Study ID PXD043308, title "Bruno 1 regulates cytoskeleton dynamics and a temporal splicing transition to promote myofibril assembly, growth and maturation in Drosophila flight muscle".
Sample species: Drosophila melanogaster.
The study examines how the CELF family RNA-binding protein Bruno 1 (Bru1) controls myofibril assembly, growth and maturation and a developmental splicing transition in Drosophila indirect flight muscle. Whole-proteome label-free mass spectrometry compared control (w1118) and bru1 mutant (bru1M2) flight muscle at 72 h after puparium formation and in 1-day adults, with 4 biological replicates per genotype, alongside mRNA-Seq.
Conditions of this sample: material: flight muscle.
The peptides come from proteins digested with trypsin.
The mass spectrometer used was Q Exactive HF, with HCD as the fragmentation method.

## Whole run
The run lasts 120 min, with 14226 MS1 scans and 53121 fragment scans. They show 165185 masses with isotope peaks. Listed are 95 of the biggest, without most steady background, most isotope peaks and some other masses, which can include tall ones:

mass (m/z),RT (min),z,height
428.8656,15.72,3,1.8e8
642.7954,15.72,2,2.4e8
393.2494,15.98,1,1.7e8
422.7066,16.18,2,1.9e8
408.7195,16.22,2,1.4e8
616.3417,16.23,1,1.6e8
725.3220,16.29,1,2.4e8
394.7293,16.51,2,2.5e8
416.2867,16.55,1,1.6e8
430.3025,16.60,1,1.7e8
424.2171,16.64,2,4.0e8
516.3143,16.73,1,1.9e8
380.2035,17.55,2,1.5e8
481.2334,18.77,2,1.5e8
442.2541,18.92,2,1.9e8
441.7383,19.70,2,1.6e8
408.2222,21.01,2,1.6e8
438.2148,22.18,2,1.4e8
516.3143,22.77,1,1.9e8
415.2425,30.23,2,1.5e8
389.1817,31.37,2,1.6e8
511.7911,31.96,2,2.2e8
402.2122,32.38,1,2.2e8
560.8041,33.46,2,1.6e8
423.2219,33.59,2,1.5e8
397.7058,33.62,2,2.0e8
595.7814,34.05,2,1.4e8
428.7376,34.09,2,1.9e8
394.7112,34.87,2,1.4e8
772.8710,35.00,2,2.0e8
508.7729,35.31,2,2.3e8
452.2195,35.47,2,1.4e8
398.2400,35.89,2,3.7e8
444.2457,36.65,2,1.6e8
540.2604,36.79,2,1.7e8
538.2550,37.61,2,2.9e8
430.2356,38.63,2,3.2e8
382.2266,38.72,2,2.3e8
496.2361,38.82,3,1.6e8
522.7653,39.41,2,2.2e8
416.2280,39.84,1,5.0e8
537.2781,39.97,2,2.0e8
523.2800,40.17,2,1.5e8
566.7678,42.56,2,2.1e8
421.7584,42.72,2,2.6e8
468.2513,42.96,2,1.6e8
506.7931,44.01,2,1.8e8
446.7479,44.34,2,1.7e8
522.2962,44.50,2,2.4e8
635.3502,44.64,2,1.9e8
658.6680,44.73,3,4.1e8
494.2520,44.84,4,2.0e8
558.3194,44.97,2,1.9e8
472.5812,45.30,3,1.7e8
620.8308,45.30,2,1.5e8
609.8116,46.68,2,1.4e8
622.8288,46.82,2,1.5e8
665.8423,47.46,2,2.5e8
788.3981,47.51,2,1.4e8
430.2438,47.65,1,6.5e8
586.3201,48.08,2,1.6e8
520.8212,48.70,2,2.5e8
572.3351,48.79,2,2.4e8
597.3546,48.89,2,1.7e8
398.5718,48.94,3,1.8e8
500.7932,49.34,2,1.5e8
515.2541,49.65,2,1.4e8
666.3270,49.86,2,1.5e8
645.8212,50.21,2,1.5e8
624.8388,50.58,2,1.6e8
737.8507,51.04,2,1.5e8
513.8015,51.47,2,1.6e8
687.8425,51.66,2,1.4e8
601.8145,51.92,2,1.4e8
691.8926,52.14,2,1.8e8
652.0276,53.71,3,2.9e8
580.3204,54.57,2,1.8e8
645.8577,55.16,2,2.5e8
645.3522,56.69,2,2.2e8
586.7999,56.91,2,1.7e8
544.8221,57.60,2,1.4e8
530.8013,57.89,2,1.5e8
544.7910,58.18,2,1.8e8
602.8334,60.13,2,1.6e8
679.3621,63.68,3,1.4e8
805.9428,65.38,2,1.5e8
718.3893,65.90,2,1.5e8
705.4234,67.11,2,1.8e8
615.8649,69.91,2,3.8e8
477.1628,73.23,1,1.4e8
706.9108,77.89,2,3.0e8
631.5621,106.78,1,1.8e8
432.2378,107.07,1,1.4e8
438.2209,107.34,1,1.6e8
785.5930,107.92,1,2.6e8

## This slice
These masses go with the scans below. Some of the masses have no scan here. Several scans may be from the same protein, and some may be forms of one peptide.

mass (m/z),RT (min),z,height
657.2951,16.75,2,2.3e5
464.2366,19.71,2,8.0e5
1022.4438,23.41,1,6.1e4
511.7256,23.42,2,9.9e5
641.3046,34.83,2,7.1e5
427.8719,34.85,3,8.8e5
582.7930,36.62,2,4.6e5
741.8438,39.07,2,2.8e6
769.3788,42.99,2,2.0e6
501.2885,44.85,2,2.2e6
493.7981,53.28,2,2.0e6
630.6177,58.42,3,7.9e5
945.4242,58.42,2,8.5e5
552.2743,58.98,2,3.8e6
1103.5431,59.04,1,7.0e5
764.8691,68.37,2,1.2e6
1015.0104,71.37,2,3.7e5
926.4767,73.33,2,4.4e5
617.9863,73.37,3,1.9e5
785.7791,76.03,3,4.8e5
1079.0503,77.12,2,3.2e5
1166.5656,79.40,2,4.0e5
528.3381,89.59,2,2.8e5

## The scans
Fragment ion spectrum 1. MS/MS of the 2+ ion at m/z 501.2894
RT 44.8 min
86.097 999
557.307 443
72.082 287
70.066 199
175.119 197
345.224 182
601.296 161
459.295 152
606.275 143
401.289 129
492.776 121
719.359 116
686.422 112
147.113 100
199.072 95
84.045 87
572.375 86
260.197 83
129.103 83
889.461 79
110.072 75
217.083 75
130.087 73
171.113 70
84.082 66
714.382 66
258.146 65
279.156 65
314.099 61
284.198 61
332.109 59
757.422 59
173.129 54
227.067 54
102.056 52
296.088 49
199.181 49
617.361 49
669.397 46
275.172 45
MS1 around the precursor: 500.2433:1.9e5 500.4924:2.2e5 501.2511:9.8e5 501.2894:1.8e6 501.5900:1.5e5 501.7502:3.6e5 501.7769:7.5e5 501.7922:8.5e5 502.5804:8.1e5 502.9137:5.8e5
Leading candidate: ESVNLAQIK
Reliability: very likely, 85%
Alternative assignments: none found
Fragment assignments:
86.097 999 (immonium L/I)
557.307 443 (?)
72.082 287 (immonium V)
70.066 199 (?)
175.119 197 (?)
345.224 182 (?)
601.296 161 (?)
459.295 152 (y(4))
606.275 143 (?)
401.289 129 (?)
492.776 121 (p-NH3 2+)
719.359 116 (?)
686.422 112 (y(6))
147.113 100 (y(1))
199.072 95 (b(2)-H2O)
84.045 87 (immonium E-H2O)
572.375 86 (y(5))
260.197 83 (y(2))
129.103 83 (y(1)-H2O)
889.461 79 (?)
110.072 75 (?)
217.083 75 (b(2))
130.087 73 (y(1)-NH3)
171.113 70 (?)
84.082 66 (immonium K-NH3)
714.382 66 (?)
258.146 65 (?)
279.156 65 (?)
314.099 61 (?)
284.198 61 (?)
332.109 59 (?)
757.422 59 (?)
173.129 54 (?)
227.067 54 (?)
102.056 52 (a(1))
296.088 49 (?)
199.181 49 (?)
617.361 49 (?)
669.397 46 (y(6)-NH3)
275.172 45 (?)
Probable co-eluting peptide: RLDTDLLR (2+), giving 175.119 = y(1), 401.289 = y(3), 601.296 = b(5), 617.361 = y(5), 714.382 = b(6)

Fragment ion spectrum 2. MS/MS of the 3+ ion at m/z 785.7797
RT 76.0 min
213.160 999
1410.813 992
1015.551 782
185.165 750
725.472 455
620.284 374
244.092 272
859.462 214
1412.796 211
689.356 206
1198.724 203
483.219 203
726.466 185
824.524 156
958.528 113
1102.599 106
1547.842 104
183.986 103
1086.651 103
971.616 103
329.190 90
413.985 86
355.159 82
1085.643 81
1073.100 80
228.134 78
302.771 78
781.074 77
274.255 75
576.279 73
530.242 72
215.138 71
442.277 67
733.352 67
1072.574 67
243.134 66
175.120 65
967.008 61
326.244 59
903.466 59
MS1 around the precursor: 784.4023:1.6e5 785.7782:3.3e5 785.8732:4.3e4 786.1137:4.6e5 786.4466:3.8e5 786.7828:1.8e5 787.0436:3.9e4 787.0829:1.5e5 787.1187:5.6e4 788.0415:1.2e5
Leading candidate: VLIPQEQHPDINFVGLLIGPR
Reliability: near certain, 99%
Alternative assignments: none found
From: Branchpoint-bridging protein (SF1, Q9VEJ1)
Fragment assignments:
213.160 999 (b(2))
1410.813 992 (y(13))
1015.551 782 (y(18) 2+)
185.165 750 (a(2))
725.472 455 (y(7))
620.284 374 (?)
244.092 272 (?)
859.462 214 (?)
1412.796 211 (?)
689.356 206 (?)
1198.724 203 (y(11))
483.219 203 (PQEQ internal)
726.466 185 (?)
824.524 156 (y(8))
958.528 113 (?)
1102.599 106 (?)
1547.842 104 (y(14))
183.986 103 (?)
1086.651 103 (y(10) isotope)
971.616 103 (y(9))
329.190 90 (y(3))
413.985 86 (?)
355.159 82 (PQE internal)
1085.643 81 (y(10))
1073.100 80 (?)
228.134 78 (IN internal)
302.771 78 (?)
781.074 77 (?)
274.255 75 (?)
576.279 73 (?)
530.242 72 (?)
215.138 71 (?)
442.277 67 (y(4))
733.352 67 (?)
1072.574 67 (?)
243.134 66 (?)
175.120 65 (y(1))
967.008 61 (y(17) 2+)
326.244 59 (b(3))
903.466 59 (?)

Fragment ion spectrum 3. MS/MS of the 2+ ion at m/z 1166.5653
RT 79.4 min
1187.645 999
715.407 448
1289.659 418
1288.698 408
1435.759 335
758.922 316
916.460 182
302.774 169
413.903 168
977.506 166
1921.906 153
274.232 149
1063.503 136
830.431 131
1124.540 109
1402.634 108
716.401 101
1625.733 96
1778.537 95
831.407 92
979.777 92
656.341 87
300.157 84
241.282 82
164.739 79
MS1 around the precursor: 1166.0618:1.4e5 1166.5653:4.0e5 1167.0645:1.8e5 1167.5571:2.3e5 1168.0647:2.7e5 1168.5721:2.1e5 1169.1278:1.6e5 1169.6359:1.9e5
Leading candidate: SSNYDTDLFTPIFDGIQQAAK as its M+1 isotope
Reliability: very likely, 90%
Alternative assignments: none found
From: Alanine--tRNA ligase, mitochondrial (AlaRS-m, Q9VRJ1)
Fragment assignments:
1187.645 999 (y(11))
715.407 448 (y(7))
1289.659 418 (?)
1288.698 408 (y(12))
1435.759 335 (y(13))
758.922 316 (?)
916.460 182 (?)
302.774 169 (?)
413.903 168 (?)
977.506 166 (y(9))
1921.906 153 (?)
274.232 149 (?)
1063.503 136 (?)
830.431 131 (y(8))
1124.540 109 (?)
1402.634 108 (?)
716.401 101 (?)
1625.733 96 (?)
1778.537 95 (?)
831.407 92 (?)
979.777 92 (?)
656.341 87 (?)
300.157 84 (?)
241.282 82 (?)
164.739 79 (?)

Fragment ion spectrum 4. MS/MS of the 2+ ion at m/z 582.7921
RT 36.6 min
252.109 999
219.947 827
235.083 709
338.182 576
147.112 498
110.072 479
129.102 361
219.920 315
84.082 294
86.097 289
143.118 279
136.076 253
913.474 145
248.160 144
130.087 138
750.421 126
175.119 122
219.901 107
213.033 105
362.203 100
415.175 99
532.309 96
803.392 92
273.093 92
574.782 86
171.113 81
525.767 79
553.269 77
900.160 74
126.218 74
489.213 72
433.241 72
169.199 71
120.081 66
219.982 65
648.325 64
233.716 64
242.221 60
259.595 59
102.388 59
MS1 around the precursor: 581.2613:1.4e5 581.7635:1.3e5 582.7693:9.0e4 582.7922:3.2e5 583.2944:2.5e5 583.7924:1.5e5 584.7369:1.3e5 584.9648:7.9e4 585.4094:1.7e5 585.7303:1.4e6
Leading candidate: NHYFAVANTK
Reliability: near certain, 99%
Alternative assignments: none found
From: LD32918p (udt, Q9VCI4)
Fragment assignments:
252.109 999 (b(2))
219.947 827 (?)
235.083 709 (b(2)-NH3)
338.182 576 (?)
147.112 498 (y(1))
110.072 479 (immonium H)
129.102 361 (y(1)-H2O)
219.920 315 (?)
84.082 294 (immonium K-NH3)
86.097 289 (?)
143.118 279 (AV-CO internal)
136.076 253 (immonium Y)
913.474 145 (y(8))
248.160 144 (y(2))
130.087 138 (y(1)-NH3)
750.421 126 (y(7))
175.119 122 (?)
219.901 107 (?)
213.033 105 (?)
362.203 100 (y(3))
415.175 99 (b(3))
532.309 96 (y(5))
803.392 92 (b(7))
273.093 92 (?)
574.782 86 (?)
171.113 81 (AV internal)
525.767 79 (y(9) 2+)
553.269 77 (?)
900.160 74 (?)
126.218 74 (?)
489.213 72 (?)
433.241 72 (y(4))
169.199 71 (?)
120.081 66 (immonium F)
219.982 65 (?)
648.325 64 (?)
233.716 64 (?)
242.221 60 (?)
259.595 59 (?)
102.388 59 (?)

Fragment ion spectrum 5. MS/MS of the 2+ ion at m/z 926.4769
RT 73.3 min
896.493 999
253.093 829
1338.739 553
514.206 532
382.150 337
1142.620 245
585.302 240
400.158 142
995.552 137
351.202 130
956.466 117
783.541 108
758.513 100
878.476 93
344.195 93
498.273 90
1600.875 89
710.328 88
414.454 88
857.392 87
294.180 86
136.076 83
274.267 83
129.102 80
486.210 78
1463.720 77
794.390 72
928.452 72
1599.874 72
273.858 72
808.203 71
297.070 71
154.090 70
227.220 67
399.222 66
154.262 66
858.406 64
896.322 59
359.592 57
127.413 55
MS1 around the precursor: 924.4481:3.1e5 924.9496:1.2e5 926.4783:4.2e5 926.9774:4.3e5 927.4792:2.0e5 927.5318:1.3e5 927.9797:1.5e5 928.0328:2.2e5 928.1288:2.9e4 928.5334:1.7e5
Leading candidate: HDFNPVFVPTLSFGFK
Reliability: near certain, 99%
Alternative assignments: none found
From: Uroporphyrinogen-III synthase (Uros1, Q9W3B3)
Fragment assignments:
896.493 999 (y(8))
253.093 829 (b(2))
1338.739 553 (y(12))
514.206 532 (b(4))
382.150 337 (b(3)-H2O)
1142.620 245 (y(10))
585.302 240 (y(5))
400.158 142 (b(3))
995.552 137 (y(9))
351.202 130 (y(3))
956.466 117 (b(8))
783.541 108 (?)
758.513 100 (?)
878.476 93 (y(8)-H2O)
344.195 93 (PVF internal)
498.273 90 (y(4))
1600.875 89 (y(14) isotope)
710.328 88 (b(6))
414.454 88 (?)
857.392 87 (b(7))
294.180 86 (y(2))
136.076 83 (?)
274.267 83 (?)
129.102 80 (y(1)-H2O)
486.210 78 (a(4))
1463.720 77 (?)
794.390 72 (?)
928.452 72 (?)
1599.874 72 (y(14))
273.858 72 (?)
808.203 71 (?)
297.070 71 (?)
154.090 70 (?)
227.220 67 (?)
399.222 66 (PTLS internal)
154.262 66 (?)
858.406 64 (?)
896.322 59 (?)
359.592 57 (?)
127.413 55 (?)

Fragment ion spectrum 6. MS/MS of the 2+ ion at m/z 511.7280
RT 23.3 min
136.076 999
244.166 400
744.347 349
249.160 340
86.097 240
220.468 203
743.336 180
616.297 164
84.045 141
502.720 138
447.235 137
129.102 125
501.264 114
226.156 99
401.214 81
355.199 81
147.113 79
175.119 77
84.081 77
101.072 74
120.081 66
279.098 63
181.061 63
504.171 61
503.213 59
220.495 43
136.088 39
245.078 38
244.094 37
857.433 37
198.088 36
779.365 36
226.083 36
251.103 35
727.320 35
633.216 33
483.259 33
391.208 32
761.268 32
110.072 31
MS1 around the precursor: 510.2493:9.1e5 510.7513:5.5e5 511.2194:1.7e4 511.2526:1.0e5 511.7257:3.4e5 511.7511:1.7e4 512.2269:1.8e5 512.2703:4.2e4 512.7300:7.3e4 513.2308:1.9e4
Leading candidate: QDYDEQPK
Reliability: very likely, 90%
Alternative assignments: none found
From: Large ribosomal subunit protein uL30m (mRpL30, Q8SYI9)
Fragment assignments:
136.076 999 (immonium Y)
244.166 400 (y(2))
744.347 349 (?)
249.160 340 (?)
86.097 240 (?)
220.468 203 (?)
743.336 180 (?)
616.297 164 (y(5))
84.045 141 (immonium E-H2O)
502.720 138 (p-H2O 2+)
447.235 137 (?)
129.102 125 (y(1)-H2O)
501.264 114 (y(4))
226.156 99 (y(2)-H2O)
401.214 81 (?)
355.199 81 (y(3)-NH3)
147.113 79 (y(1))
175.119 77 (?)
84.081 77 (immonium K-NH3)
101.072 74 (a(1))
120.081 66 (?)
279.098 63 (DY internal)
181.061 63 (?)
504.171 61 (b(4)-H2O)
503.213 59 (p-NH3 2+)
220.495 43 (?)
136.088 39 (?)
245.078 38 (DE internal)
244.094 37 (b(2))
857.433 37 (?)
198.088 36 (?)
779.365 36 (y(6))
226.083 36 (b(2)-H2O)
251.103 35 (DY-CO internal)
727.320 35 (?)
633.216 33 (b(5)-H2O)
483.259 33 (y(4)-H2O)
391.208 32 (?)
761.268 32 (b(6)-H2O)
110.072 31 (?)

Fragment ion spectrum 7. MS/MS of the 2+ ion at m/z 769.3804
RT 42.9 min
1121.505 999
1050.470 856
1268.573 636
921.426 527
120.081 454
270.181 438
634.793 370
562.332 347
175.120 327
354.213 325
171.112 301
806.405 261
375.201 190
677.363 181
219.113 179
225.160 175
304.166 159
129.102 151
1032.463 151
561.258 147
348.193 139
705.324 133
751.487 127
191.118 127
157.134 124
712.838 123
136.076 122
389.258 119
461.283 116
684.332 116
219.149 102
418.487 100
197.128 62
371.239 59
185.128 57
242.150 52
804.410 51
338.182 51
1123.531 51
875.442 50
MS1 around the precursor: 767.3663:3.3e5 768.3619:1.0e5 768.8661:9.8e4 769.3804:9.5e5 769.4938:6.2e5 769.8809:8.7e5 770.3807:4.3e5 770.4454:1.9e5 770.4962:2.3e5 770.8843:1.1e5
Leading candidate: unidentified

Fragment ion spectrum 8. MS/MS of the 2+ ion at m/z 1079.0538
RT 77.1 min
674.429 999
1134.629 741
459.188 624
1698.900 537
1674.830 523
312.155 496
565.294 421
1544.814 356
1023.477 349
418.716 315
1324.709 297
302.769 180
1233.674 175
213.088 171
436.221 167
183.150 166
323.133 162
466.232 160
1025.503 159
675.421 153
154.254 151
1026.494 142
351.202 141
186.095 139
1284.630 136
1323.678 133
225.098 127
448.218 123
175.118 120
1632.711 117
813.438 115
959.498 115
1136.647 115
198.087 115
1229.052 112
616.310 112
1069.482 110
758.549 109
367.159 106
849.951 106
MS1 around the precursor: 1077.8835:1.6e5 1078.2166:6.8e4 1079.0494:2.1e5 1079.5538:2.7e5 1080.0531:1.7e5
Leading candidate: PDVM[Oxidation]PGPDVVPTFDPLLGFK
Reliability: very likely, 90%
Alternative assignments: none found
From: NADH dehydrogenase [ubiquinone] 1 beta subcomplex subunit 7 (ND-B18, Q9VXZ0)
Fragment assignments:
674.429 999 (y(6))
1134.629 741 (y(10))
459.188 624 (b(4))
1698.900 537 (y(16))
1674.830 523 (?)
312.155 496 (b(3))
565.294 421 (PGPDVV internal)
1544.814 356 (y(14))
1023.477 349 (b(10))
418.716 315 (?)
1324.709 297 (?)
302.769 180 (?)
1233.674 175 (y(11))
213.088 171 (b(2))
436.221 167 (?)
183.150 166 (?)
323.133 162 (?)
466.232 160 (?)
1025.503 159 (?)
675.421 153 (?)
154.254 151 (?)
1026.494 142 (?)
351.202 141 (y(3))
186.095 139 (?)
1284.630 136 (?)
1323.678 133 (?)
225.098 127 (?)
448.218 123 (?)
175.118 120 (?)
1632.711 117 (?)
813.438 115 (?)
959.498 115 (?)
1136.647 115 (?)
198.087 115 (?)
1229.052 112 (?)
616.310 112 (?)
1069.482 110 (?)
758.549 109 (?)
367.159 106 (PGPD internal)
849.951 106 (y(16) 2+)

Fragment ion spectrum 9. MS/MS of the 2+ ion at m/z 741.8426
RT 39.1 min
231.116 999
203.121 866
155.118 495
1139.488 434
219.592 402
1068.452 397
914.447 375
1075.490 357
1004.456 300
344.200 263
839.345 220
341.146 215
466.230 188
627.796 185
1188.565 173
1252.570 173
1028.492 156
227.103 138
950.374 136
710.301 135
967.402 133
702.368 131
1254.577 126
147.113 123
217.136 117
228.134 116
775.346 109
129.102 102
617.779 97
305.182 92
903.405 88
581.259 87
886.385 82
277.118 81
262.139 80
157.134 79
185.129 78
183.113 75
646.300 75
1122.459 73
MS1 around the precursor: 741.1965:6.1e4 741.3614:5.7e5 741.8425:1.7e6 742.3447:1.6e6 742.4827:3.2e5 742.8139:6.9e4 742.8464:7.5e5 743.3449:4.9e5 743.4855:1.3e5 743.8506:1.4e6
Leading candidate: VMIATQEEM[Oxidation]ESAK
Reliability: near certain, 99%
Alternative assignments: none found
From: NADH dehydrogenase [ubiquinone] 1 beta subcomplex subunit 7 (ND-B18, Q9VXZ0)
Fragment assignments:
231.116 999 (b(2))
203.121 866 (a(2))
155.118 495 (?)
1139.488 434 (y(10))
219.592 402 (?)
1068.452 397 (y(9))
914.447 375 (?)
1075.490 357 (y(10)-CH4SO)
1004.456 300 (y(9)-CH4SO)
344.200 263 (b(3))
839.345 220 (y(7))
341.146 215 (?)
466.230 188 (?)
627.796 185 (?)
1188.565 173 (?)
1252.570 173 (y(11))
1028.492 156 (?)
227.103 138 (?)
950.374 136 (y(8)-NH3)
710.301 135 (y(6))
967.402 133 (y(8))
702.368 131 (?)
1254.577 126 (?)
147.113 123 (y(1))
217.136 117 (?)
228.134 116 (?)
775.346 109 (y(7)-CH4SO)
129.102 102 (y(1)-H2O)
617.779 97 (y(11)-H2O 2+)
305.182 92 (y(3))
903.405 88 (y(8)-CH4SO)
581.259 87 (y(5))
886.385 82 (?)
277.118 81 (?)
262.139 80 (?)
157.134 79 (IA-CO internal)
185.129 78 (IA internal)
183.113 75 (?)
646.300 75 (y(6)-CH4SO)
1122.459 73 (y(10)-NH3)
Probable co-eluting peptide: LNPENPDVYHQR (2+), giving 228.134 = b(2), 702.368 = y(5), 914.447 = y(7), 1028.492 = y(8), 1254.577 = y(10)

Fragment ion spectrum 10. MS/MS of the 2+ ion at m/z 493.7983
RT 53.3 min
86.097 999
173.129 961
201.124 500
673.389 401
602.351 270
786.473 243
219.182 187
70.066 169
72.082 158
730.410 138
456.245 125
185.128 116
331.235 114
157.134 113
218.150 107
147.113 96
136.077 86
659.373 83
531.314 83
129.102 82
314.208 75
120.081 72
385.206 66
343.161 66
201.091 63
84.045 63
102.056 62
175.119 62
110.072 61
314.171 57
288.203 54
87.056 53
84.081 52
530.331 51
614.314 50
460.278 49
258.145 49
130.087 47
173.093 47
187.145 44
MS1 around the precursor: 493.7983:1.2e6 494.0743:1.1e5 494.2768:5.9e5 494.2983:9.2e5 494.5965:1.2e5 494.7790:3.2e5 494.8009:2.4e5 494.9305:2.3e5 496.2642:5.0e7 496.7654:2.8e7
Leading candidate: SLIARDRR
Reliability: toss-up, 60%
Alternative assignments: none found
From: Dynein heavy chain at 93AB, isoform C (Dhc93AB, A0A0B4KHJ4), if the peptide is right
Fragment assignments:
86.097 999 (immonium L/I)
173.129 961 (a(2))
201.124 500 (b(2))
673.389 401 (y(5))
602.351 270 (y(4))
786.473 243 (y(6))
219.182 187 (?)
70.066 169 (?)
72.082 158 (?)
730.410 138 (?)
456.245 125 (?)
185.128 116 (IA internal)
331.235 114 (?)
157.134 113 (IA-CO internal)
218.150 107 (?)
147.113 96 (?)
136.077 86 (?)
659.373 83 (?)
531.314 83 (?)
129.102 82 (?)
314.208 75 (b(3))
120.081 72 (?)
385.206 66 (?)
343.161 66 (?)
201.091 63 (?)
84.045 63 (?)
102.056 62 (?)
175.119 62 (y(1))
110.072 61 (?)
314.171 57 (?)
288.203 54 (?)
87.056 53 (?)
84.081 52 (?)
530.331 51 (?)
614.314 50 (?)
460.278 49 (?)
258.145 49 (?)
130.087 47 (?)
173.093 47 (?)
187.145 44 (?)

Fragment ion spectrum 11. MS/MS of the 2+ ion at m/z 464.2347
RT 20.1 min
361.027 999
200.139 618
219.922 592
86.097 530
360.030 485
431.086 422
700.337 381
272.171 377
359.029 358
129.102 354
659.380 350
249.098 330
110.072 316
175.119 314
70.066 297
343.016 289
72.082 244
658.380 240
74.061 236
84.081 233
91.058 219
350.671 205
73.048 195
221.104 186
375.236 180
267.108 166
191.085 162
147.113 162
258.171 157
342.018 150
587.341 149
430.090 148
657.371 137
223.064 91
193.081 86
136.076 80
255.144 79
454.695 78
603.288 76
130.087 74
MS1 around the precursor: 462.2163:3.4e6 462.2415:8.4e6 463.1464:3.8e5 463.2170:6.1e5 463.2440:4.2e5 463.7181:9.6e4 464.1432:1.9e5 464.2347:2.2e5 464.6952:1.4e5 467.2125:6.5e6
Leading candidate: NIPENNAR
Reliability: toss-up, 60%
Alternative assignments: none found
From: Large ribosomal subunit protein uL30m (mRpL30, Q8SYI9), if the peptide is right
Fragment assignments:
361.027 999 (?)
200.139 618 (a(2))
219.922 592 (?)
86.097 530 (immonium L/I)
360.030 485 (?)
431.086 422 (?)
700.337 381 (y(6))
272.171 377 (?)
359.029 358 (?)
129.102 354 (?)
659.380 350 (?)
249.098 330 (?)
110.072 316 (?)
175.119 314 (y(1))
70.066 297 (immonium P)
343.016 289 (?)
72.082 244 (?)
658.380 240 (?)
74.061 236 (?)
84.081 233 (?)
91.058 219 (?)
350.671 205 (y(6) 2+)
73.048 195 (?)
221.104 186 (?)
375.236 180 (?)
267.108 166 (?)
191.085 162 (?)
147.113 162 (?)
258.171 157 (?)
342.018 150 (?)
587.341 149 (?)
430.090 148 (?)
657.371 137 (?)
223.064 91 (?)
193.081 86 (?)
136.076 80 (?)
255.144 79 (?)
454.695 78 (?)
603.288 76 (y(5))
130.087 74 (?)

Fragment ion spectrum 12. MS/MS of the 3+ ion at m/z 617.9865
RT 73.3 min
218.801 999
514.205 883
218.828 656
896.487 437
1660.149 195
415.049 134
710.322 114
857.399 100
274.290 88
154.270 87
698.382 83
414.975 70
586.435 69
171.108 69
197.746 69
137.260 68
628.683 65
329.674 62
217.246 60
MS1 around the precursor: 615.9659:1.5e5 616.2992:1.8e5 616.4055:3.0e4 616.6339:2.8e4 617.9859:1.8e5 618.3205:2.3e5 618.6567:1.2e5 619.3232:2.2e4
The same neutral mass as scan 5, in a different charge state and at about the same time. Recurring here: scan 5's b(4), b(6), b(7) and y(8).
Leading candidate: HDFNPVFVPTLSFGFK
Reliability: very likely, 90%
Alternative assignments: none found
From: Uroporphyrinogen-III synthase (Uros1, Q9W3B3)
Fragment assignments:
218.801 999 (?)
514.205 883 (b(4))
218.828 656 (?)
896.487 437 (y(8))
1660.149 195 (?)
415.049 134 (?)
710.322 114 (b(6))
857.399 100 (b(7))
274.290 88 (?)
154.270 87 (?)
698.382 83 (y(6))
414.975 70 (?)
586.435 69 (?)
171.108 69 (?)
197.746 69 (?)
137.260 68 (?)
628.683 65 (?)
329.674 62 (?)
217.246 60 (?)

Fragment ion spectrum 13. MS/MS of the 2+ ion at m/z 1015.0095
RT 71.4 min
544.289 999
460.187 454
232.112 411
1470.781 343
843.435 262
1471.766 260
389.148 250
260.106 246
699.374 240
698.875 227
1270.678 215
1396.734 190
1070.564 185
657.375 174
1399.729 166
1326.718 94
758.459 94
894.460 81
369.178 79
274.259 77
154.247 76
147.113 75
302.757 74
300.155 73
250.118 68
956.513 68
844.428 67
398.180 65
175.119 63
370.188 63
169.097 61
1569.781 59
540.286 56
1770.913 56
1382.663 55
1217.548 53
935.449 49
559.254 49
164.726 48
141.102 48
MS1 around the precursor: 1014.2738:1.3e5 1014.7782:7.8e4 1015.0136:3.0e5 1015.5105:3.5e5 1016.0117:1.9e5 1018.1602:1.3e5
Leading candidate: C[Carbamidomethyl]VEAVAESLNLGELPGGWK
Reliability: near certain, 99%
Alternative assignments: none found
From: Uroporphyrinogen-III synthase (Uros1, Q9W3B3)
Fragment assignments:
544.289 999 (y(5))
460.187 454 (b(4))
232.112 411 (a(2))
1470.781 343 (y(14))
843.435 262 (y(8))
1471.766 260 (?)
389.148 250 (b(3))
260.106 246 (b(2))
699.374 240 (?)
698.875 227 (?)
1270.678 215 (y(12))
1396.734 190 (?)
1070.564 185 (y(10))
657.375 174 (y(6))
1399.729 166 (y(13))
1326.718 94 (?)
758.459 94 (?)
894.460 81 (?)
369.178 79 (?)
274.259 77 (?)
154.247 76 (?)
147.113 75 (y(1))
302.757 74 (?)
300.155 73 (VEA internal)
250.118 68 (?)
956.513 68 (y(9))
844.428 67 (?)
398.180 65 (PGGW internal)
175.119 63 (?)
370.188 63 (?)
169.097 61 (?)
1569.781 59 (?)
540.286 56 (?)
1770.913 56 (?)
1382.663 55 (?)
1217.548 53 (?)
935.449 49 (?)
559.254 49 (b(5))
164.726 48 (?)
141.102 48 (?)

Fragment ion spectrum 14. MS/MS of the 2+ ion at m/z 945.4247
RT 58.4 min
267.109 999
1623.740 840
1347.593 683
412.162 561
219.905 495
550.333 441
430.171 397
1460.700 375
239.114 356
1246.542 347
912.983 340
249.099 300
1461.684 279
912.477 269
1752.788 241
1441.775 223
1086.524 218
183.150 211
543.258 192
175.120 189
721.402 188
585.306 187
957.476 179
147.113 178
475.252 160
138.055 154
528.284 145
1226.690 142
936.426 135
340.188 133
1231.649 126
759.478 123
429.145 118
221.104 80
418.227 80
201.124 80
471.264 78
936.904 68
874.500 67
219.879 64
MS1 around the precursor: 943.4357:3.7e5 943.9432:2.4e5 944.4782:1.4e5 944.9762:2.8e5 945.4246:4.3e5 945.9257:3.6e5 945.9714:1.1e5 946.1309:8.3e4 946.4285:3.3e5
Leading candidate: HEYLTC[Carbamidomethyl]EYEDYVLR
Reliability: near certain, 99%
Alternative assignments: none found
From: NADH dehydrogenase [ubiquinone] 1 beta subcomplex subunit 7 (ND-B18, Q9VXZ0)
Fragment assignments:
267.109 999 (b(2))
1623.740 840 (y(12))
1347.593 683 (y(10))
412.162 561 (b(3)-H2O)
219.905 495 (?)
550.333 441 (y(4))
430.171 397 (b(3))
1460.700 375 (y(11))
239.114 356 (a(2))
1246.542 347 (y(9))
912.983 340 (?)
249.099 300 (b(2)-H2O)
1461.684 279 (?)
912.477 269 (?)
1752.788 241 (y(13))
1441.775 223 (?)
1086.524 218 (y(8))
183.150 211 (?)
543.258 192 (b(4))
175.120 189 (y(1))
721.402 188 (?)
585.306 187 (?)
957.476 179 (y(7))
147.113 178 (?)
475.252 160 (?)
138.055 154 (?)
528.284 145 (?)
1226.690 142 (?)
936.426 135 (p-H2O 2+)
340.188 133 (?)
1231.649 126 (?)
759.478 123 (?)
429.145 118 (?)
221.104 80 (?)
418.227 80 (?)
201.124 80 (?)
471.264 78 (?)
936.904 68 (p-NH3 2+)
874.500 67 (?)
219.879 64 (?)

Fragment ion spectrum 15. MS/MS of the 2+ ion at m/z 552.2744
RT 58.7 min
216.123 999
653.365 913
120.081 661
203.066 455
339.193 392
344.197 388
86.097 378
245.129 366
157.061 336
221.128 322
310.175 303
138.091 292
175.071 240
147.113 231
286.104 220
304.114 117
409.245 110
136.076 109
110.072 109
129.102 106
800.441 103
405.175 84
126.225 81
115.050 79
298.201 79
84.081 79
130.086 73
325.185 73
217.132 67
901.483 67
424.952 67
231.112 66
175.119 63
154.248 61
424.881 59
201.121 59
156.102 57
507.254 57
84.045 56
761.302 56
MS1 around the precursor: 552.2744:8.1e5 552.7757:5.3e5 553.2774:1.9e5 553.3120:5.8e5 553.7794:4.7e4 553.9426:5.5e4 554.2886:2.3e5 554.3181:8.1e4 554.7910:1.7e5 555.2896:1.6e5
Leading candidate: SDTFPFVYK
Reliability: near certain, 99%
Alternative assignments: none found
From: NADH dehydrogenase [ubiquinone] 1 beta subcomplex subunit 7 (ND-B18, Q9VXZ0)
Fragment assignments:
216.123 999 (?)
653.365 913 (y(5))
120.081 661 (immonium F)
203.066 455 (b(2))
339.193 392 (?)
344.197 388 (PFV internal)
86.097 378 (?)
245.129 366 (FP internal)
157.061 336 (?)
221.128 322 (?)
310.175 303 (y(2))
138.091 292 (?)
175.071 240 (a(2))
147.113 231 (y(1))
286.104 220 (b(3)-H2O)
304.114 117 (b(3))
409.245 110 (y(3))
136.076 109 (immonium Y)
110.072 109 (?)
129.102 106 (y(1)-H2O)
800.441 103 (y(6))
405.175 84 (?)
126.225 81 (?)
115.050 79 (?)
298.201 79 (?)
84.081 79 (immonium K-NH3)
130.086 73 (y(1)-NH3)
325.185 73 (?)
217.132 67 (FP-CO internal)
901.483 67 (y(7))
424.952 67 (?)
231.112 66 (?)
175.119 63 (?)
154.248 61 (?)
424.881 59 (?)
201.121 59 (?)
156.102 57 (?)
507.254 57 (?)
84.045 56 (?)
761.302 56 (?)

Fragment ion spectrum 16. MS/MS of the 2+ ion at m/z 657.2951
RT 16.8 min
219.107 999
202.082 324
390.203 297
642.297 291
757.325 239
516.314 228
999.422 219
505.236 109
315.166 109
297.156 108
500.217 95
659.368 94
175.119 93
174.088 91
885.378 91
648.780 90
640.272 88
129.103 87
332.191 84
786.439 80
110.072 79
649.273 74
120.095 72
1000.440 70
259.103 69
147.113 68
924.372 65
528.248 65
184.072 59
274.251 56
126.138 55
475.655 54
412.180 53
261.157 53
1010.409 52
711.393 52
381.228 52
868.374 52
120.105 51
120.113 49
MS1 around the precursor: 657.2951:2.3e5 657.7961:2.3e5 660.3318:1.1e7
Leading candidate: NSLNQDHDQSR
Reliability: near certain, 99%
Alternative assignments: none found
From: Branchpoint-bridging protein (SF1, Q9VEJ1)
Fragment assignments:
219.107 999 (?)
202.082 324 (b(2))
390.203 297 (y(3))
642.297 291 (y(5))
757.325 239 (y(6))
516.314 228 (?)
999.422 219 (y(8))
505.236 109 (y(4))
315.166 109 (b(3))
297.156 108 (b(3)-H2O)
500.217 95 (y(8) 2+)
659.368 94 (?)
175.119 93 (y(1))
174.088 91 (a(2))
885.378 91 (y(7))
648.780 90 (p-NH3 2+)
640.272 88 (?)
129.103 87 (?)
332.191 84 (?)
786.439 80 (?)
110.072 79 (immonium H)
649.273 74 (?)
120.095 72 (?)
1000.440 70 (?)
259.103 69 (?)
147.113 68 (?)
924.372 65 (b(8))
528.248 65 (?)
184.072 59 (b(2)-H2O)
274.251 56 (?)
126.138 55 (?)
475.655 54 (?)
412.180 53 (b(4)-NH3)
261.157 53 (?)
1010.409 52 (?)
711.393 52 (?)
381.228 52 (?)
868.374 52 (?)
120.105 51 (?)
120.113 49 (?)

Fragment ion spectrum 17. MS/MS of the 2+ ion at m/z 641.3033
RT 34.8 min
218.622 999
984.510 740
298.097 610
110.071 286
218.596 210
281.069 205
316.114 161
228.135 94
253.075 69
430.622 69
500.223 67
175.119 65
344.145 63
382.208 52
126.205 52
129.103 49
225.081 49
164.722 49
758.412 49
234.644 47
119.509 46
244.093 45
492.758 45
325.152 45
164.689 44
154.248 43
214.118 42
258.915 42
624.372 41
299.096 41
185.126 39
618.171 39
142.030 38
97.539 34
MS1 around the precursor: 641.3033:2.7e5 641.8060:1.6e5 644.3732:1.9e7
Leading candidate: C[Carbamidomethyl]HPELGANVER
Reliability: very likely, 90%
Alternative assignments: none found
From: Uroporphyrinogen-III synthase (Uros1, Q9W3B3)
Fragment assignments:
218.622 999 (?)
984.510 740 (y(9))
298.097 610 (b(2))
110.071 286 (immonium H)
218.596 210 (?)
281.069 205 (?)
316.114 161 (?)
228.135 94 (?)
253.075 69 (?)
430.622 69 (?)
500.223 67 (?)
175.119 65 (y(1))
344.145 63 (?)
382.208 52 (?)
126.205 52 (?)
129.103 49 (?)
225.081 49 (?)
164.722 49 (?)
758.412 49 (y(7))
234.644 47 (?)
119.509 46 (?)
244.093 45 (?)
492.758 45 (y(9) 2+)
325.152 45 (?)
164.689 44 (?)
154.248 43 (?)
214.118 42 (?)
258.915 42 (?)
624.372 41 (?)
299.096 41 (?)
185.126 39 (?)
618.171 39 (?)
142.030 38 (?)
97.539 34 (?)

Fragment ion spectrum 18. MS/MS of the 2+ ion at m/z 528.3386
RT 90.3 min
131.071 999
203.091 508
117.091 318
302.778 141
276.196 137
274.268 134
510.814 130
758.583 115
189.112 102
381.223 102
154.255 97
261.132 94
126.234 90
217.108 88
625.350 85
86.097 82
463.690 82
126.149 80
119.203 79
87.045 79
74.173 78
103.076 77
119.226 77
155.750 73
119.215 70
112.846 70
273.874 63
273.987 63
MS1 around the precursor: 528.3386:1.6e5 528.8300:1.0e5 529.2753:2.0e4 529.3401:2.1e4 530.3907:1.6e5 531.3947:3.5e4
Leading candidate: unidentified

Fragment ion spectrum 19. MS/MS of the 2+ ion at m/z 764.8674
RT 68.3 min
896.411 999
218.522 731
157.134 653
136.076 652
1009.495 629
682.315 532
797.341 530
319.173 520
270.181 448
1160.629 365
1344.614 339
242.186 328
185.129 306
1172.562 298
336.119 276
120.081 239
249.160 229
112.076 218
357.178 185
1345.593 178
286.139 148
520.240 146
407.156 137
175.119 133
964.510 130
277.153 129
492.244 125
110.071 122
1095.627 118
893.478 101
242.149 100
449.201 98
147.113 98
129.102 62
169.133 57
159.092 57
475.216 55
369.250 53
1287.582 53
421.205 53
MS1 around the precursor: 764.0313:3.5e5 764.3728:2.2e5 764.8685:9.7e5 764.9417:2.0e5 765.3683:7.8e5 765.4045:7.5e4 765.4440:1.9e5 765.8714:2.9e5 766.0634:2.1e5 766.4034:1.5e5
Leading candidate: ALGDYIVDTFDGSR
Reliability: near certain, 99%
Alternative assignments: none found
From: Uroporphyrinogen-III synthase (Uros1, Q9W3B3)
Fragment assignments:
896.411 999 (y(8))
218.522 731 (?)
157.134 653 (a(2))
136.076 652 (immonium Y)
1009.495 629 (y(9))
682.315 532 (y(6))
797.341 530 (y(7))
319.173 520 (y(3))
270.181 448 (?)
1160.629 365 (?)
1344.614 339 (y(12))
242.186 328 (?)
185.129 306 (b(2))
1172.562 298 (y(10))
336.119 276 (GDY internal)
120.081 239 (immonium F)
249.160 229 (YI-CO internal)
112.076 218 (?)
357.178 185 (b(4))
1345.593 178 (?)
286.139 148 (LGD internal)
520.240 146 (b(5))
407.156 137 (FDGS internal)
175.119 133 (y(1))
964.510 130 (?)
277.153 129 (YI internal)
492.244 125 (a(5))
110.071 122 (?)
1095.627 118 (?)
893.478 101 (?)
242.149 100 (b(3))
449.201 98 (LGDY internal)
147.113 98 (?)
129.102 62 (?)
169.133 57 (?)
159.092 57 (?)
475.216 55 (?)
369.250 53 (?)
1287.582 53 (y(11))
421.205 53 (?)

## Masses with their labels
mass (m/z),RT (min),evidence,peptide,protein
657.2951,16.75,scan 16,NSLNQDHDQSR,SF1
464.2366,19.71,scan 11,NIPENNAR (uncertain),"mRpL30, if the peptide is right"
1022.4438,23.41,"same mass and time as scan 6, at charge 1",QDYDEQPK,mRpL30
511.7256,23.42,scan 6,QDYDEQPK,mRpL30
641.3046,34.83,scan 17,C[Carbamidomethyl]HPELGANVER,Uros1
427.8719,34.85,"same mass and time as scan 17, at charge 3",C[Carbamidomethyl]HPELGANVER,Uros1
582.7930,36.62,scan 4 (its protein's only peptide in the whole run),NHYFAVANTK,udt (rests on one peptide)
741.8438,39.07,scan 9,VMIATQEEM[Oxidation]ESAK,ND-B18
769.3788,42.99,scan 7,not assigned,-
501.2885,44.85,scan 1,ESVNLAQIK,-
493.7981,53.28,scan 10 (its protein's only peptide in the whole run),SLIARDRR (uncertain),"Dhc93AB, if the peptide is right (rests on one peptide)"
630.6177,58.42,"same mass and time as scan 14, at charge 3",HEYLTC[Carbamidomethyl]EYEDYVLR,ND-B18
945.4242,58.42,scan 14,HEYLTC[Carbamidomethyl]EYEDYVLR,ND-B18
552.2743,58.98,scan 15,SDTFPFVYK,ND-B18
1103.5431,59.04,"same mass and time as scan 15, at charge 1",SDTFPFVYK,ND-B18
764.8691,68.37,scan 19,ALGDYIVDTFDGSR,Uros1
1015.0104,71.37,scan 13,C[Carbamidomethyl]VEAVAESLNLGELPGGWK,Uros1
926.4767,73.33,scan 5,HDFNPVFVPTLSFGFK,Uros1
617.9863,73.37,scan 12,HDFNPVFVPTLSFGFK,Uros1
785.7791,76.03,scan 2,VLIPQEQHPDINFVGLLIGPR,SF1
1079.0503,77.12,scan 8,PDVM[Oxidation]PGPDVVPTFDPLLGFK,ND-B18
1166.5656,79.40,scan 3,SSNYDTDLFTPIFDGIQQAAK as its M+1 isotope,AlaRS-m
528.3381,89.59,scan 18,not assigned,-

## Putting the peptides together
- Scans 2 and 16: 2 peptides of Branchpoint-bridging protein (SF1, Q9VEJ1). These scans cover residues 190-200 and 395-415 of its 787 residues.
- Scans 5, 12, 13, 17 and 19: 4 peptides of Uroporphyrinogen-III synthase (Uros1, Q9W3B3). These scans cover residues 28-43, 68-86, 120-133 and 170-180 of its 277 residues.
- Scans 8, 9, 14 and 15: 4 peptides of NADH dehydrogenase [ubiquinone] 1 beta subcomplex subunit 7 (ND-B18, Q9VXZ0). These scans cover residues 11-30, 36-48, 69-77 and 83-96 of its 117 residues.